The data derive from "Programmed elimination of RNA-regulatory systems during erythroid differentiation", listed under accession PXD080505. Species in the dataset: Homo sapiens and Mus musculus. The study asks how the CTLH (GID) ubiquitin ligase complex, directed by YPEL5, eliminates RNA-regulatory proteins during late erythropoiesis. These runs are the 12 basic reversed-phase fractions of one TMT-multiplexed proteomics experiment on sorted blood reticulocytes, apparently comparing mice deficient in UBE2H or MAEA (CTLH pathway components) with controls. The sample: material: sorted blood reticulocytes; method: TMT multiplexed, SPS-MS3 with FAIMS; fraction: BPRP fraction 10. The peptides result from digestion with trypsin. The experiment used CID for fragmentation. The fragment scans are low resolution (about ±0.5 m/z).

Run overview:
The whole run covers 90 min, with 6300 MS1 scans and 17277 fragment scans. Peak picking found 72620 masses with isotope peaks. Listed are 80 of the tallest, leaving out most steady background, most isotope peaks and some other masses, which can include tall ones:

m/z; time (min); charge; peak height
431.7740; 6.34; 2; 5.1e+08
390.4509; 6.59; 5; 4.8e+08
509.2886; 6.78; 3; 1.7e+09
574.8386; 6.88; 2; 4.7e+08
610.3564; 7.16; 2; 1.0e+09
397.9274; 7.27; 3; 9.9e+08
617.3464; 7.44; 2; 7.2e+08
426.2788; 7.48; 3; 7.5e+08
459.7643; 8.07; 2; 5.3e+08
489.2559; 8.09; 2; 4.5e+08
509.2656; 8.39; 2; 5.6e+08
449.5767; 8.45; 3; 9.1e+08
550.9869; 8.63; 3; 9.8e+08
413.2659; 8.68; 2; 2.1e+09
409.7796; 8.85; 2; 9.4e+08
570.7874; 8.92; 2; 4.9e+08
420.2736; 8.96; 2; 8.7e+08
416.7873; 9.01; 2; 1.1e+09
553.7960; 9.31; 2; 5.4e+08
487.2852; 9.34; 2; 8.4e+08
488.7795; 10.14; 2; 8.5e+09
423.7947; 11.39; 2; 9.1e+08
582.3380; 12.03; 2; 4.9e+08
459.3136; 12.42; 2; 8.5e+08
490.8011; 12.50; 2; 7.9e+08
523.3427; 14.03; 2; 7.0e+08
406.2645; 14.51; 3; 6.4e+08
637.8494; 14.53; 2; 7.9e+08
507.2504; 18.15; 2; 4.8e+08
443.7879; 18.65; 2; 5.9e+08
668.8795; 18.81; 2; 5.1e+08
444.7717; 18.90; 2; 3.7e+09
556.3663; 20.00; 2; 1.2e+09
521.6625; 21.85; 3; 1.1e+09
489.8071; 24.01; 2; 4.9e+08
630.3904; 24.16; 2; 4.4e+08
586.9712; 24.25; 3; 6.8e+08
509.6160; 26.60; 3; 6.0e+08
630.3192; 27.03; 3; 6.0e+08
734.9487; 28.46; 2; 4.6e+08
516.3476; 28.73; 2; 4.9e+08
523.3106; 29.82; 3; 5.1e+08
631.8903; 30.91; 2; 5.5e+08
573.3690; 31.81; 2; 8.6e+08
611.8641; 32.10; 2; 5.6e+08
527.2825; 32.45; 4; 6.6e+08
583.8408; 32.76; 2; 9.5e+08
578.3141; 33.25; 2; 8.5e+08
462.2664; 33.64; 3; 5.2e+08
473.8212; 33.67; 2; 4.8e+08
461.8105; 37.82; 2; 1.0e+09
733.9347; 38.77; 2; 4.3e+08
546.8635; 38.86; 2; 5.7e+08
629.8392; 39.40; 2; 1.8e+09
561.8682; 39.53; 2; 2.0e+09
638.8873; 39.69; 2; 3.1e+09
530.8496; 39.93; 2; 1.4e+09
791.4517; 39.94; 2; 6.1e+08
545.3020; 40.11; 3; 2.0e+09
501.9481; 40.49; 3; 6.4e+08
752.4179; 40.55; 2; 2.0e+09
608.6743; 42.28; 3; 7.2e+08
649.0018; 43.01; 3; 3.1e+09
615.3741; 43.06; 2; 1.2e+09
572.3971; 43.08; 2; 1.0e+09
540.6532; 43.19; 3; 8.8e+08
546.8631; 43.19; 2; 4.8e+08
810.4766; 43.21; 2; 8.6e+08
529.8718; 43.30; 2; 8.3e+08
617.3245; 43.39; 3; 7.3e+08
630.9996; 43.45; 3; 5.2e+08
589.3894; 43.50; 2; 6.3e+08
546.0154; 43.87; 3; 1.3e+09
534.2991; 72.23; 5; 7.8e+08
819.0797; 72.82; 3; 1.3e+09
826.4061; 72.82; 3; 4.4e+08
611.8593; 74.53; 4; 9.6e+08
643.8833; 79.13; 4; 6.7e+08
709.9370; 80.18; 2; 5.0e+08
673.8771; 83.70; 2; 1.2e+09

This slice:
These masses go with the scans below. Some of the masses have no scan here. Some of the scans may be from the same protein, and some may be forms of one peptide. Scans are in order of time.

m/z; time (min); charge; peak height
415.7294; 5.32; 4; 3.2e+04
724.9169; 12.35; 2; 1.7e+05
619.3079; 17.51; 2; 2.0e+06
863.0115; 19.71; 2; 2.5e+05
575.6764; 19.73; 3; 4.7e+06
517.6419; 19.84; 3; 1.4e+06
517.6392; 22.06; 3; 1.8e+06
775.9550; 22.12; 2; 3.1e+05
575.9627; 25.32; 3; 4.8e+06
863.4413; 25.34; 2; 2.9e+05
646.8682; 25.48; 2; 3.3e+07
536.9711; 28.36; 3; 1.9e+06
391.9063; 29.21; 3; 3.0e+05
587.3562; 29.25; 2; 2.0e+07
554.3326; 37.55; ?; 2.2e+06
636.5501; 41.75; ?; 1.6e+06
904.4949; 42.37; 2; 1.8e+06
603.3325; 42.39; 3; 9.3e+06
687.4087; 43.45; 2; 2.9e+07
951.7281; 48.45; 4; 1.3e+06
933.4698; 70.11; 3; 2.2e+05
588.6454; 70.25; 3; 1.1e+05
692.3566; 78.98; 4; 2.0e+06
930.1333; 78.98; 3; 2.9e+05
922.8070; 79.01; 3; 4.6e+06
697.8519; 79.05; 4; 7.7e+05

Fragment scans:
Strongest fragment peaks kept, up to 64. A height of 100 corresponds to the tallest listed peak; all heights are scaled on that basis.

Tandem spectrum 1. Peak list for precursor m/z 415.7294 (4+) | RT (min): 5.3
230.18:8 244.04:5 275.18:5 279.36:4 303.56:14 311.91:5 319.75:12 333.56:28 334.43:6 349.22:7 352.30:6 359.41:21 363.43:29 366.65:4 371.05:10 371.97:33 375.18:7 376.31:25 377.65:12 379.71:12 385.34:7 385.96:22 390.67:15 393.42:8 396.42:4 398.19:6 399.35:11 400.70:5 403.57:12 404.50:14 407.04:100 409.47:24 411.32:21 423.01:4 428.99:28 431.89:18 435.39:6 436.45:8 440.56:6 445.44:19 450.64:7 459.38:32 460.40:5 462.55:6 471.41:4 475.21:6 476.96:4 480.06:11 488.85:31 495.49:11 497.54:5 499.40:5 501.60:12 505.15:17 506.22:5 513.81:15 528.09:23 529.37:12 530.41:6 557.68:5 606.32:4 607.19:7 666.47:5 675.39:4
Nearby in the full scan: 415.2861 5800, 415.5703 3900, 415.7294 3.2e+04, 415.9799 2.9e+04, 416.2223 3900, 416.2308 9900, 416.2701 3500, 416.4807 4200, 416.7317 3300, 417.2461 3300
Top candidate: (+229.16)-EGLHNHHTEK(+229.16)
Probability correct: 99%
Marked peaks:
y1 376.31
y2 505.15
y3 606.32
b3 529.37
b4 666.47
b5++ 390.67
b6++ 459.38
b7++ 528.09
y6-H2O++ 488.85
b1 or y1-NH3 359.41
parent-H2O++++ 411.32
y2 13C 506.22

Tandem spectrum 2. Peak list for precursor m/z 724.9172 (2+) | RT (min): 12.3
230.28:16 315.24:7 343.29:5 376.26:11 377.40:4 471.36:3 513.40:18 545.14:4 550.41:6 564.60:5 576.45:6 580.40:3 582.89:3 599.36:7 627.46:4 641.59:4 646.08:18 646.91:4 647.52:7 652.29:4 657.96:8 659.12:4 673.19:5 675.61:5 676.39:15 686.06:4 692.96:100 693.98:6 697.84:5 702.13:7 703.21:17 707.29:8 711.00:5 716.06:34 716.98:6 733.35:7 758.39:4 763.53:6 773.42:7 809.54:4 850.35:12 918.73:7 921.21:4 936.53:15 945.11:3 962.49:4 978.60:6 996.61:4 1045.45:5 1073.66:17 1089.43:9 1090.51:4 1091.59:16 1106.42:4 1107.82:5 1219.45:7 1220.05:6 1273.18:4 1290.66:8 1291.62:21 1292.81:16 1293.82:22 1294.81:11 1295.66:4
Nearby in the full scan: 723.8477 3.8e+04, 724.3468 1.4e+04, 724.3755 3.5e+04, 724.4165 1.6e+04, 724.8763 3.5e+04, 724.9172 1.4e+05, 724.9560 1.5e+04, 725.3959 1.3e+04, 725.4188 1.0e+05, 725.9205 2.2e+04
Top candidate: (+229.16)-LQQSSYHK(+229.16)
Probability correct: 99%
Marked peaks:
y1 376.26
y2 513.40
y3 676.39
y4 763.53
y5 850.35
y6 978.60
b1 343.29
b2 471.36
b3 599.36
b5 773.42
b6 936.53
b7 1073.66
a1 315.24
parent-H2O++ 716.06

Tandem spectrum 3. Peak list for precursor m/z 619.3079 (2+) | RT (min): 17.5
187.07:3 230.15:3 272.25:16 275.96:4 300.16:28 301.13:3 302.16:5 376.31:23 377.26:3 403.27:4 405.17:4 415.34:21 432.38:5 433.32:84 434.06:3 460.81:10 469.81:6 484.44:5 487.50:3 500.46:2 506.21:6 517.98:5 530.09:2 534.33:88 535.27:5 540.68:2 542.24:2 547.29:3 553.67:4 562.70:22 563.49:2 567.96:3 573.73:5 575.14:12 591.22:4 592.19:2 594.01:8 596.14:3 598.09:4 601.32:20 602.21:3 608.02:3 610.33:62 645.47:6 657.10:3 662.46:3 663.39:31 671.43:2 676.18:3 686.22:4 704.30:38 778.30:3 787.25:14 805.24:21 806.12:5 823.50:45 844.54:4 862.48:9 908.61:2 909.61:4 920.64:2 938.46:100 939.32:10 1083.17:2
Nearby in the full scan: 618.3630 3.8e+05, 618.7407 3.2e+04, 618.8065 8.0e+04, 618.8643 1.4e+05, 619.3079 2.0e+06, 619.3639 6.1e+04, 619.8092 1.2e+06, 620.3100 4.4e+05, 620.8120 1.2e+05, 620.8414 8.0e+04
Top candidate: LWDC(+57.02)ETGK(+229.16)
Probability correct: 99%
Marked peaks:
y1 376.31
y2 433.32
y3 534.33
y4 663.39
y5 823.50
y6 938.46
y6++ 469.81
y7++ 562.70
b2 300.16
b4 575.14
b5 704.30
b6 805.24
b7 862.48
y4-H2O 645.47
y6-H2O++ 460.81
b5-H2O 686.22
b6-H2O 787.25
a2 272.25
a4 547.29
y2-H2O or b3 415.34
parent-H2O++ 610.33
y1 13C 377.26
y3 13C 535.27
b6 13C 806.12
y6 13C 939.32

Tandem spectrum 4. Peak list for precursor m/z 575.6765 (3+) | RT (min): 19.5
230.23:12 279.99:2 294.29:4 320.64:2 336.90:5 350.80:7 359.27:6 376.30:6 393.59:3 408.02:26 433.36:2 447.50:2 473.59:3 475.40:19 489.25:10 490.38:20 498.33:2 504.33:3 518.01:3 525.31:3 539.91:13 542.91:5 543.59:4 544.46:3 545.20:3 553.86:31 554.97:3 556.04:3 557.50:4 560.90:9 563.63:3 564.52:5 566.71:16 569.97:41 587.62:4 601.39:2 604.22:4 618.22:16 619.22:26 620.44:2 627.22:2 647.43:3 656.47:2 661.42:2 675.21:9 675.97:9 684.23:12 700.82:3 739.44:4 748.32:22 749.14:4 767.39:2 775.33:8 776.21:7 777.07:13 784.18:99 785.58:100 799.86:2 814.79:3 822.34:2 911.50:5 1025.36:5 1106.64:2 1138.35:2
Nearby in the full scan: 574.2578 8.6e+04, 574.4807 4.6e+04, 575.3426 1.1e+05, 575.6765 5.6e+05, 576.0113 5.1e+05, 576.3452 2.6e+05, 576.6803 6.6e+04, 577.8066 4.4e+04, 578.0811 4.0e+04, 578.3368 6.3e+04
Top candidate: (+229.16)-K(+229.16)LNYEENK(+229.16)
Probability correct: 99%
Marked peaks:
y1 376.30
y2 490.38
y3 619.22
y4 748.32
y5 911.50
y6 1025.36
b1++ 294.29
b2++ 350.80
b3++ 408.02
b4++ 489.25
b5 1106.64
b5++ 553.86
b6++ 618.22
b7++ 675.21
y1-NH3 359.27
y3-H2O 601.39
y7-H2O++ 560.90
y4 13C 749.14

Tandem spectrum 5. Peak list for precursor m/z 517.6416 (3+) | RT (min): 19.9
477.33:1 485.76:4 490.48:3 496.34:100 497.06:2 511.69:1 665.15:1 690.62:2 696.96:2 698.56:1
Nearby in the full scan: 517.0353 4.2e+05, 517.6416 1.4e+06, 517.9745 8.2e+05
Top candidate: (+229.16)-RM(+15.99)QSLSLNK(+229.16)
Probability correct: 90%
Marked peaks:
y2 490.48

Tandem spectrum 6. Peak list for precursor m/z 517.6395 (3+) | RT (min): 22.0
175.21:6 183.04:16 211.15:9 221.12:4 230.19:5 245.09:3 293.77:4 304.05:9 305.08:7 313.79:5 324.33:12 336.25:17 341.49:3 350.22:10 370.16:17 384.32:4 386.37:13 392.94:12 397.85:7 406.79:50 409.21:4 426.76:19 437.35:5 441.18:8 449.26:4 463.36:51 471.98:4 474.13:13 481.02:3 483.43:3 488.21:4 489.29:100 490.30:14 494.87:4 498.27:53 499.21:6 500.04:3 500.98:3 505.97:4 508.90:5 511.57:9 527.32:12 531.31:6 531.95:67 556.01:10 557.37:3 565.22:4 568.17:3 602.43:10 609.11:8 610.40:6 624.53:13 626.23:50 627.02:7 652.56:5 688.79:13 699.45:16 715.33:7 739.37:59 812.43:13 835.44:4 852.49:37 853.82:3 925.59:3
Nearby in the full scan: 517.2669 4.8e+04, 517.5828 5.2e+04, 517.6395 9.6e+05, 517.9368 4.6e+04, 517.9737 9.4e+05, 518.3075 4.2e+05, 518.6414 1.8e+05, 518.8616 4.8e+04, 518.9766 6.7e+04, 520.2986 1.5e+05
Top candidate: MK(+229.16)PILLQGHER
Probability correct: 99%
Marked peaks:
y1 175.21
y2 304.05
y3 441.18
y3++ 221.12
y4 498.27
y5 626.23
y5++ 313.79
y6 739.37
y6++ 370.16
y7 852.49
y7++ 426.76
y8++ 483.43
y9++ 531.95
b2 489.29
b2++ 245.09
b3++ 293.77
b4 699.45
b4++ 350.22
b5 812.43
b5++ 406.79
b6 925.59
b6++ 463.36
b7++ 527.32
b8++ 556.01
b9++ 624.53
b10++ 688.79
y7-NH3 835.44
y10+++ or y8-H2O++ 474.13
parent-H2O+++ 511.57
b2 13C 490.30
y4 13C 499.21

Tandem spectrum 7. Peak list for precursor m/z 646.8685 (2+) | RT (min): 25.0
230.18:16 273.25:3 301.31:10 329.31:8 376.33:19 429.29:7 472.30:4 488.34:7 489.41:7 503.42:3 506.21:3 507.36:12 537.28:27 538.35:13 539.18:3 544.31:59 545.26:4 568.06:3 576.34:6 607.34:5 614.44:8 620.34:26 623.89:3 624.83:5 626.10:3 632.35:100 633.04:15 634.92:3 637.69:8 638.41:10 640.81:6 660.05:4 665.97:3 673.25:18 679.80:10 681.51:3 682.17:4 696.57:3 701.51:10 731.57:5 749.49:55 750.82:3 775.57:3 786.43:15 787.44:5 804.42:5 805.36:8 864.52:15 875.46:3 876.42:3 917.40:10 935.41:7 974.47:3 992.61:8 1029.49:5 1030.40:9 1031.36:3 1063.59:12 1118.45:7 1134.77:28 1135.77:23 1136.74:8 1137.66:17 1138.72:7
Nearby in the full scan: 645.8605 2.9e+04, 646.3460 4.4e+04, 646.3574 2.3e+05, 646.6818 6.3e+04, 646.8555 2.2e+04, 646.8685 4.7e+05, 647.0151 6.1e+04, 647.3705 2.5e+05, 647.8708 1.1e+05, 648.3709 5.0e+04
Top candidate: (+229.16)-AQDELMK(+229.16)
Probability correct: 99%
Marked peaks:
y1 376.33
y2 507.36
y3 620.34
y4 749.49
y5 864.52
y6 992.61
b1 301.31
b2 429.29
b3 544.31
b4 673.25
b5 786.43
b6 917.40
y2-H2O 489.41
y6-H2O 974.47
a1 273.25
b3 13C 545.26
b5 13C 787.44

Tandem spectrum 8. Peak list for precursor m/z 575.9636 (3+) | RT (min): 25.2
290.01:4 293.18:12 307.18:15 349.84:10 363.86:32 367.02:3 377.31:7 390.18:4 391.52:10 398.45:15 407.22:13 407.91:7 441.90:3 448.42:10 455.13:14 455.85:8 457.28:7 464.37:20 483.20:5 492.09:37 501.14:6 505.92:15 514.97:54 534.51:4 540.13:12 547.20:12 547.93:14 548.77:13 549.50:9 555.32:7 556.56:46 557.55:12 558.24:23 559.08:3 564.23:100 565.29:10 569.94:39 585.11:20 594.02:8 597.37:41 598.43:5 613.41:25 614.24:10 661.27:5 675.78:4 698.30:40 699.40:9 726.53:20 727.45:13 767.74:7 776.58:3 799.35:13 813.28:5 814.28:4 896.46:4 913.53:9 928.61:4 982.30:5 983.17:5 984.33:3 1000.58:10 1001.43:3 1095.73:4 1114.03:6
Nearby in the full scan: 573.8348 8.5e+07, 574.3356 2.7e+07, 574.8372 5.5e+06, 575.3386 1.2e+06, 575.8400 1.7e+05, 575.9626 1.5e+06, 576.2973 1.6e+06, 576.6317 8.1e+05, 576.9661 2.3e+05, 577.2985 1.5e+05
Top candidate: (+229.16)-HFVISNTTGYSDR
Probability correct: 99%
Marked peaks:
y3 377.31
y4 540.13
y5 597.37
y6 698.30
y6++ 349.84
y7 799.35
y8 913.53
y8++ 457.28
b3 613.41
b3++ 307.18
b4 726.53
b4++ 363.86
b5++ 407.22
b6++ 464.37
b7++ 514.97
b9++ 594.02
b12++ 776.58
y8-H2O++ 448.42
b7-H2O++ 505.92
y9 or a7 1000.58
parent-H2O+++ 569.94
y5 13C 598.43
b3 13C 614.24
y6 13C 699.40

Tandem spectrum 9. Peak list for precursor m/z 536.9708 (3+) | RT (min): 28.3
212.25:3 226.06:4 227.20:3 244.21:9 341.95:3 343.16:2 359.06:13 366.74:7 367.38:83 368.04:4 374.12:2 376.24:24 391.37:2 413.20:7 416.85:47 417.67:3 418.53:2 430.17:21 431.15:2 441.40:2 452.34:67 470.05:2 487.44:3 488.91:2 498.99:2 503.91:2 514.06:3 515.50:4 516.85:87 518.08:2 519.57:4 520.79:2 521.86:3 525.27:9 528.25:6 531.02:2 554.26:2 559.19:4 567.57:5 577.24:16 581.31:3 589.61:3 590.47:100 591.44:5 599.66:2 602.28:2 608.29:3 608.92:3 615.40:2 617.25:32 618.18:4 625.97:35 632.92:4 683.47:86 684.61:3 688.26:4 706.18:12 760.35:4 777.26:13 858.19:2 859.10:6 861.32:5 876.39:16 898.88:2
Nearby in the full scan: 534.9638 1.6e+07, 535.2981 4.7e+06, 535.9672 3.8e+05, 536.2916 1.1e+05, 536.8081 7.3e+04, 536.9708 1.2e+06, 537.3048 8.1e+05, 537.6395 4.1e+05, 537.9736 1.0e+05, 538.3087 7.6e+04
Top candidate: DQDAFEAVK(+229.16)K(+229.16)
Probability correct: 99%
Marked peaks:
y1 376.24
y2++ 367.38
y3++ 416.85
y4++ 452.34
y5++ 516.85
y6++ 590.47
y7++ 625.97
y8++ 683.47
b2 244.21
b3 359.06
b4 430.17
b5 577.24
b6 706.18
b7 777.26
b8 876.39
b9++ 617.25
b2-H2O 226.06
b5-H2O 559.19
b6-H2O 688.26
b4 13C 431.15

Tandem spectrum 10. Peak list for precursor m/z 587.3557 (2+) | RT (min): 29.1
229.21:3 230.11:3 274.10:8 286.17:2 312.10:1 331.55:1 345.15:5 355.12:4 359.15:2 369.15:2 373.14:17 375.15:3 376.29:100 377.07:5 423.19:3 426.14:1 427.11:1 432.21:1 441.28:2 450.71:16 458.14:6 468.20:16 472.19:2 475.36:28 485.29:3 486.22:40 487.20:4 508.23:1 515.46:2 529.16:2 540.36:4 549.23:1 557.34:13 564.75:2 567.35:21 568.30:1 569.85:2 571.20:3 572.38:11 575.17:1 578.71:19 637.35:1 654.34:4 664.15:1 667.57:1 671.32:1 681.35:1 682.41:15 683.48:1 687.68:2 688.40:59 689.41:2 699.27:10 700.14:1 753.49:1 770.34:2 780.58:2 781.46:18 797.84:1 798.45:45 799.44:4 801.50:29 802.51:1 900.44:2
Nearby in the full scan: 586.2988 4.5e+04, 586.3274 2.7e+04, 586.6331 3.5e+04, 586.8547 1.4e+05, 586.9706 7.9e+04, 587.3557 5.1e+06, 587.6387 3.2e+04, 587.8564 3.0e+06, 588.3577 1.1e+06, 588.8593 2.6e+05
Top candidate: SGEVLVNVK(+229.16)
Probability correct: 99%
Marked peaks:
y1 376.29
y2 475.36
y4 688.40
y5 801.50
y6 900.44
y6++ 450.71
y7++ 515.46
b3 274.10
b4 373.14
b5 486.22
b7 699.27
b8 798.45
y3-NH3 572.38
b4-H2O 355.12
b5-H2O 468.20
b6-H2O 567.35
b7-NH3 682.41
b8-NH3 781.46
a6 557.34
b5 13C 487.20
b6-H2O 13C 568.30
b7-NH3 13C 683.48
y4 13C 689.41
b7 13C 700.14
b8 13C 799.44
y5 13C 802.51

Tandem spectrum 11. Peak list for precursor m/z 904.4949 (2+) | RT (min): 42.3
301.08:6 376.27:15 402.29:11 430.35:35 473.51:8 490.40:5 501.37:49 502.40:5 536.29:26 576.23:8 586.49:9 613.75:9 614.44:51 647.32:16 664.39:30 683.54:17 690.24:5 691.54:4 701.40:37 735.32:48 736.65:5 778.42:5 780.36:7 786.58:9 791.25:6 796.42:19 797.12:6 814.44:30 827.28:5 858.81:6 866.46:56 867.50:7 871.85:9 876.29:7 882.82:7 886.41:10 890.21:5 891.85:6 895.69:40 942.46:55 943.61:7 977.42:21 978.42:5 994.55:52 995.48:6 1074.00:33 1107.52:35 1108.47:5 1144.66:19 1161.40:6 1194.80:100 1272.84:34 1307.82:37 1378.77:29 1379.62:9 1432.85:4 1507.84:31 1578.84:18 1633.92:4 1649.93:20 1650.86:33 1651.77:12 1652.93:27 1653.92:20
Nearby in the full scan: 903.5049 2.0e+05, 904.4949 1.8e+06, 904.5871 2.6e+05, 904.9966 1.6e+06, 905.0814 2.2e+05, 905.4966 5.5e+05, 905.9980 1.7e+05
Top candidate: (+229.16)-AEAISLQMAQC(+57.02)K(+229.16)
Probability correct: 99%
Marked peaks:
y1 376.27
y2 536.29
y3 664.39
y4 735.32
y5 866.46
y6 994.55
y7 1107.52
y8 1194.80
y9 1307.82
y10 1378.77
y10++ 690.24
y11 1507.84
b1 301.08
b2 430.35
b3 501.37
b4 614.44
b5 701.40
b6 814.44
b7 942.46
b9 1144.66
b10 1272.84
b11 1432.85
y3-NH3 647.32
y6-NH3 977.42
b5-H2O 683.54
b6-H2O 796.42
a2 402.29
a3 473.51
a4 586.49
a6 786.58
parent-H2O++ 895.69
b3 13C 502.40
y5 13C 867.50
b7 13C 943.61
y6-NH3 13C 978.42
y6 13C 995.48
y7 13C 1108.47
y10 13C 1379.62

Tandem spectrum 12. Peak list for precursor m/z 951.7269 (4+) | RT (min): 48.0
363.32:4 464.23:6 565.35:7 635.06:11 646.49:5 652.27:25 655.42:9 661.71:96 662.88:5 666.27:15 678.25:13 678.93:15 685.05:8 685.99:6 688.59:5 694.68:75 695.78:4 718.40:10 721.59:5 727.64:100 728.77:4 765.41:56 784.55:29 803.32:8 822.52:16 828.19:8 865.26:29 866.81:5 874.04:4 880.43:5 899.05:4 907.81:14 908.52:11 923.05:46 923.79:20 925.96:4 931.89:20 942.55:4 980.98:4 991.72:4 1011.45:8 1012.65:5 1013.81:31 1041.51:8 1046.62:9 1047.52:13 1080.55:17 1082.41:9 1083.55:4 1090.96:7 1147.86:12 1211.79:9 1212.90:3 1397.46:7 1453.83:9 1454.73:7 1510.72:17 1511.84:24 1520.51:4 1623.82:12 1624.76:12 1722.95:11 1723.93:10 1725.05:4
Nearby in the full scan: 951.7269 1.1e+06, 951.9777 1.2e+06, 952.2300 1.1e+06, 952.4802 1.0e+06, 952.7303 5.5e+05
Top candidate: (+229.16)-TERPVNSAALSPNYDHVVLGGGQEAMDVTTTSTR isolated at M+1
Probability correct: 50%
Competing matches: (+229.16)-TERPVNSAALSPN(+0.98)YDHVVLGGGQEAMDVTTTSTR, probability 25%; (+229.16)-TERPVN(+0.98)SAALSPNYDHVVLGGGQEAMDVTTTSTR, probability 10%
Marked peaks (top candidate):
y3 363.32
y4 464.23
y5 565.35
y6 666.27
y7 765.41
y8 880.43
y9 1011.45
y10 1082.41
y11 1211.79
y14 1453.83
y15 1510.72
y16 1623.82
y17 1722.95
b10++ 635.06
b11++ 678.25
b15++ 923.05
b16++ 991.72
b17+++ 694.68
b18++ 1090.96
b22+++ 822.52
b25+++ 931.89
b28+++ 1046.62
b29+++ 1080.55
b6-H2O 908.52
b18+++ or y14++ 727.64
b23+++ or b14++ 865.26
b27+++ or b7 1013.81
y10 13C 1083.55
y11 13C 1212.90
y14 13C 1454.73
y16 13C 1624.76
y17 13C 1723.93

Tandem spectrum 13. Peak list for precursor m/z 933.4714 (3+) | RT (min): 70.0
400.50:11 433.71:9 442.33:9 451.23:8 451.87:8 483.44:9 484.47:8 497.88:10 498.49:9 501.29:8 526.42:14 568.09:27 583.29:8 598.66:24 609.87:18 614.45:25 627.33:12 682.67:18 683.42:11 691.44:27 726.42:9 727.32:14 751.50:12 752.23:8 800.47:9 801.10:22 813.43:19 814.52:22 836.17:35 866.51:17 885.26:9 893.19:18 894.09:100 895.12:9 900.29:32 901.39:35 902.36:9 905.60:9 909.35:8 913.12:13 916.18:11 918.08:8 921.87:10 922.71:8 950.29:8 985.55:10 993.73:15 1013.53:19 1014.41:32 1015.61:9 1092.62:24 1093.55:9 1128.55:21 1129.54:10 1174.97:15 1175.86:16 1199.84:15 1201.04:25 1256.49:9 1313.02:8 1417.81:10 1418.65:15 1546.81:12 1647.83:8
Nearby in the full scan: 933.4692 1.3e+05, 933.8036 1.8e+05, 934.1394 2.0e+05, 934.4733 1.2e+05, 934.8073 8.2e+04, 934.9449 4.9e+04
Top candidate: (+229.16)-AVTLHDQGTTQW(+31.99)ADLSSQFYLR
Probability correct: 90%
Marked peaks:
y3 451.23
y5 726.42
y6 813.43
y7 900.29
y8 1013.53
y9 1128.55
y11 1417.81
b3 501.29
b4 614.45
b5 751.50
b6 866.51
b6++ 433.71
b7++ 497.88
b8++ 526.42
b10++ 627.33
b11++ 691.44
b13++ 836.17
b15++ 950.29
b16++ 993.73
b21++ 1313.02
b12++ or y20+++ 800.47
y9 13C 1129.54

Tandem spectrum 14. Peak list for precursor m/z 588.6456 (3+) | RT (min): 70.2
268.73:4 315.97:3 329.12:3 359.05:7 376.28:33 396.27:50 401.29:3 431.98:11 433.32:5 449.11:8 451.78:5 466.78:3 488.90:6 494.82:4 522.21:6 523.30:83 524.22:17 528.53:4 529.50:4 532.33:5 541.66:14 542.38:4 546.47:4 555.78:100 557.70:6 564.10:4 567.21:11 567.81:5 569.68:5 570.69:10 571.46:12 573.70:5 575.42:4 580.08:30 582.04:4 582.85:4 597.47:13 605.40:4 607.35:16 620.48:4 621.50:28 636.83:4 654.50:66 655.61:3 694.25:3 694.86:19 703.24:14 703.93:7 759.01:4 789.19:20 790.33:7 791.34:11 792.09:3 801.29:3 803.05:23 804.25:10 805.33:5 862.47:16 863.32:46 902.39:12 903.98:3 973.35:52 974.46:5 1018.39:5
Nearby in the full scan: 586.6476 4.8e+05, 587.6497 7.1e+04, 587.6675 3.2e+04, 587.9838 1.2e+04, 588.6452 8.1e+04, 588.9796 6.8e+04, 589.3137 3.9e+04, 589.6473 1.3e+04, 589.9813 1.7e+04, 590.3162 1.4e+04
Top candidate: (+229.16)-EPDSMLAHMFK(+229.16)
Probability correct: 99%
Marked peaks:
y1 376.28
y2 523.30
y3 654.50
y4 791.34
y4++ 396.27
y5 862.47
y5++ 431.98
y8++ 597.47
y10++ 703.24
b3 571.46
b5 789.19
b6 902.39
b6++ 451.78
b7 973.35
b8++ 555.78
b9++ 621.50
y2 13C 524.22
y3 13C 655.61
b5 13C 790.33
b7 13C 974.46

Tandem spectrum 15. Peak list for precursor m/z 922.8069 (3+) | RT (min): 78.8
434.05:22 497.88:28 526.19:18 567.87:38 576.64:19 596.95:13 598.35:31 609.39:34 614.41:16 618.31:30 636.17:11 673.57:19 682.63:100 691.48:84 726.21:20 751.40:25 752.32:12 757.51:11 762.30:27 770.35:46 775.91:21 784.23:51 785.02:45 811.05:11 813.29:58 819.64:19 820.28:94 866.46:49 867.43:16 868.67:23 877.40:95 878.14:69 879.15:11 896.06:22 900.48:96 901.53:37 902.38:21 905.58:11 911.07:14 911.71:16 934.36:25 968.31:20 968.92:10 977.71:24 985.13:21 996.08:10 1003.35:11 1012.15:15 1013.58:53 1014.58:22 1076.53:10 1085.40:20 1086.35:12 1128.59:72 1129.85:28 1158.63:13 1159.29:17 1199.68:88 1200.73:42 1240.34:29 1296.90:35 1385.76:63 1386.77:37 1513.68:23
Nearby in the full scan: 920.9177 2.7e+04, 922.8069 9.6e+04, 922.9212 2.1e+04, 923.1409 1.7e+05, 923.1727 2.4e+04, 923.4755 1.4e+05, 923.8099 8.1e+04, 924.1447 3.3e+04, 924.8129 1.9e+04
Compared with scan 13, this peptide measures about 31.99 Da lighter. Recurring here: that scan's b6, b6++, b7++, b11++, y6, y7, y8 and y9. Moved by the same mass, divided by the ion's charge: that scan's b13++ to 820.28, b15++ to 934.36, b16++ to 977.71, b21++ to 1296.90, y11 to 1385.76.
Top candidate: (+229.16)-AVTLHDQGTTQWADLSSQFYLR
Probability correct: 99%
Marked peaks:
y4 598.35
y6 813.29
y7 900.48
y8 1013.58
y9 1128.59
y10 1199.68
y11 1385.76
y12 1513.68
y12++ 757.51
b4 614.41
b5 751.40
b6 866.46
b6++ 434.05
b7++ 497.88
b11++ 691.48
b13++ 820.28
b14++ 877.40
b15++ 934.36
b16++ 977.71
b18++ 1085.40
b19++ 1158.63
b20++ 1240.34
b21++ 1296.90
b11-H2O++ 682.63
b13-H2O++ 811.05
b14-H2O++ 868.67
b17-H2O++ 1012.15
b5 13C 752.32
b6 13C 867.43
y7 13C 901.53
y8 13C 1014.58
y10 13C 1200.73
y11 13C 1386.77

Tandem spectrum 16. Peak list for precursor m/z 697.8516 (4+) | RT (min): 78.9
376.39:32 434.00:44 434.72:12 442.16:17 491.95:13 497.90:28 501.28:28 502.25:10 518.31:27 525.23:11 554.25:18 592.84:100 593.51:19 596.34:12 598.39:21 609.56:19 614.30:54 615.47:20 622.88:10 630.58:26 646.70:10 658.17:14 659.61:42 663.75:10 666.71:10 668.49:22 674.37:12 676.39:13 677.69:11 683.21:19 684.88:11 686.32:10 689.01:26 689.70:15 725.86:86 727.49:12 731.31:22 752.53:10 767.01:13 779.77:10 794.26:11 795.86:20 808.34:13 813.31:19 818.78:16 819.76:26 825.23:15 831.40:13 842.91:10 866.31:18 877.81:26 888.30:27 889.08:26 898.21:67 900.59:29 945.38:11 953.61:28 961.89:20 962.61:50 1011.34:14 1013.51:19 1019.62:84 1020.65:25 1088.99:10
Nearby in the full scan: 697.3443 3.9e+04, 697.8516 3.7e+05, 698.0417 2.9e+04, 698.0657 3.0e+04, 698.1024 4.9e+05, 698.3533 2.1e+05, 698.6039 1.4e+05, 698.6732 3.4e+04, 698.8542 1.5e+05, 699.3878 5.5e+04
Against scan 15, the neutral mass is about 21.98 Da heavier. Shared peaks include scan 15's b4, b6++, b7++, y4, y6, y7 and y8.
Top candidate: (+229.16)-AVTLHDQGTTQWADLSSQFYLR with a sodium ion in place of a proton (+21.982 Da) (unlocalised)
Probability correct: 90%
Marked peaks:
y4 598.39
y6 813.31
y7 900.59
y8 1013.51
y15++ 898.21
y16++ 961.89
y17++ 1019.62
y18+++ 725.86
b3 501.28
b4 614.30
b5++ 376.39
b6++ 434.00
b7++ 497.90
b3 13C 502.25
b4 13C 615.47

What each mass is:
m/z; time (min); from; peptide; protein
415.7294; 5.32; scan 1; (+229.16)-EGLHNHHTEK(+229.16); -
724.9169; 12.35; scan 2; (+229.16)-LQQSSYHK(+229.16); Smc2
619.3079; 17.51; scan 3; LWDC(+57.02)ETGK(+229.16); Eif3i
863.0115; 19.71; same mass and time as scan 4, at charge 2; (+229.16)-K(+229.16)LNYEENK(+229.16); Smc2
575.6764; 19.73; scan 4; (+229.16)-K(+229.16)LNYEENK(+229.16); Smc2
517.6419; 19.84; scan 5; (+229.16)-RM(+15.99)QSLSLNK(+229.16); Pdap1
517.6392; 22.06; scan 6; MK(+229.16)PILLQGHER; Eif3i
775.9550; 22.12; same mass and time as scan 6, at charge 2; MK(+229.16)PILLQGHER; Eif3i
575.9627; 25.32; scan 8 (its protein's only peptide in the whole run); (+229.16)-HFVISNTTGYSDR; Fnta (rests on one peptide)
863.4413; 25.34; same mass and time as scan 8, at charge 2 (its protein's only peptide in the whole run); (+229.16)-HFVISNTTGYSDR; Fnta (rests on one peptide)
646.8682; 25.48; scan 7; (+229.16)-AQDELMK(+229.16); Smc2
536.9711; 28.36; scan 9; DQDAFEAVK(+229.16)K(+229.16); Smc2
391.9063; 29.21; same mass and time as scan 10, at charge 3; SGEVLVNVK(+229.16); Eif3i
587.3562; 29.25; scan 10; SGEVLVNVK(+229.16); Eif3i
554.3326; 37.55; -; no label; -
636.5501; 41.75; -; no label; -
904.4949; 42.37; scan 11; (+229.16)-AEAISLQMAQC(+57.02)K(+229.16); Tbc1d15
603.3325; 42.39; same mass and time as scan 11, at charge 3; (+229.16)-AEAISLQMAQC(+57.02)K(+229.16); Tbc1d15
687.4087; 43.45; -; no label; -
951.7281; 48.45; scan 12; (+229.16)-TERPVNSAALSPNYDHVVLGGGQEAMDVTTTSTR isolated at M+1 (modification uncertain); Eif3i
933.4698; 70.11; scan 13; (+229.16)-AVTLHDQGTTQW(+31.99)ADLSSQFYLR; Uba1
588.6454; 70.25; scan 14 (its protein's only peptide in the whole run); (+229.16)-EPDSMLAHMFK(+229.16); Kctd9 (rests on one peptide)
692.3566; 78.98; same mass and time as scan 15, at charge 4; (+229.16)-AVTLHDQGTTQWADLSSQFYLR; Uba1
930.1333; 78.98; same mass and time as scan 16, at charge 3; (+229.16)-AVTLHDQGTTQWADLSSQFYLR with a sodium ion in place of a proton (+21.982 Da); the site is not settled; Uba1
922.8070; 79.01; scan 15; (+229.16)-AVTLHDQGTTQWADLSSQFYLR; Uba1
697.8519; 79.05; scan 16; (+229.16)-AVTLHDQGTTQWADLSSQFYLR, carrying a sodium ion in place of a proton (+21.982 Da) at an undetermined site; Uba1

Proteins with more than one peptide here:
- Scans 2, 4, 7 and 9: 4 peptides of Structural maintenance of chromosomes protein 2 (Smc2, Q8CG48). These scans cover residues 447-456, 467-474, 733-740 and 871-877 of its 1191 residues.
- Scans 3, 6, 10 and 12: 4 peptides of Eukaryotic translation initiation factor 3 subunit I (Eif3i, Q9QZD9). These scans cover residues 1-11, 78-85, 177-185 and 228-261 of its 325 residues.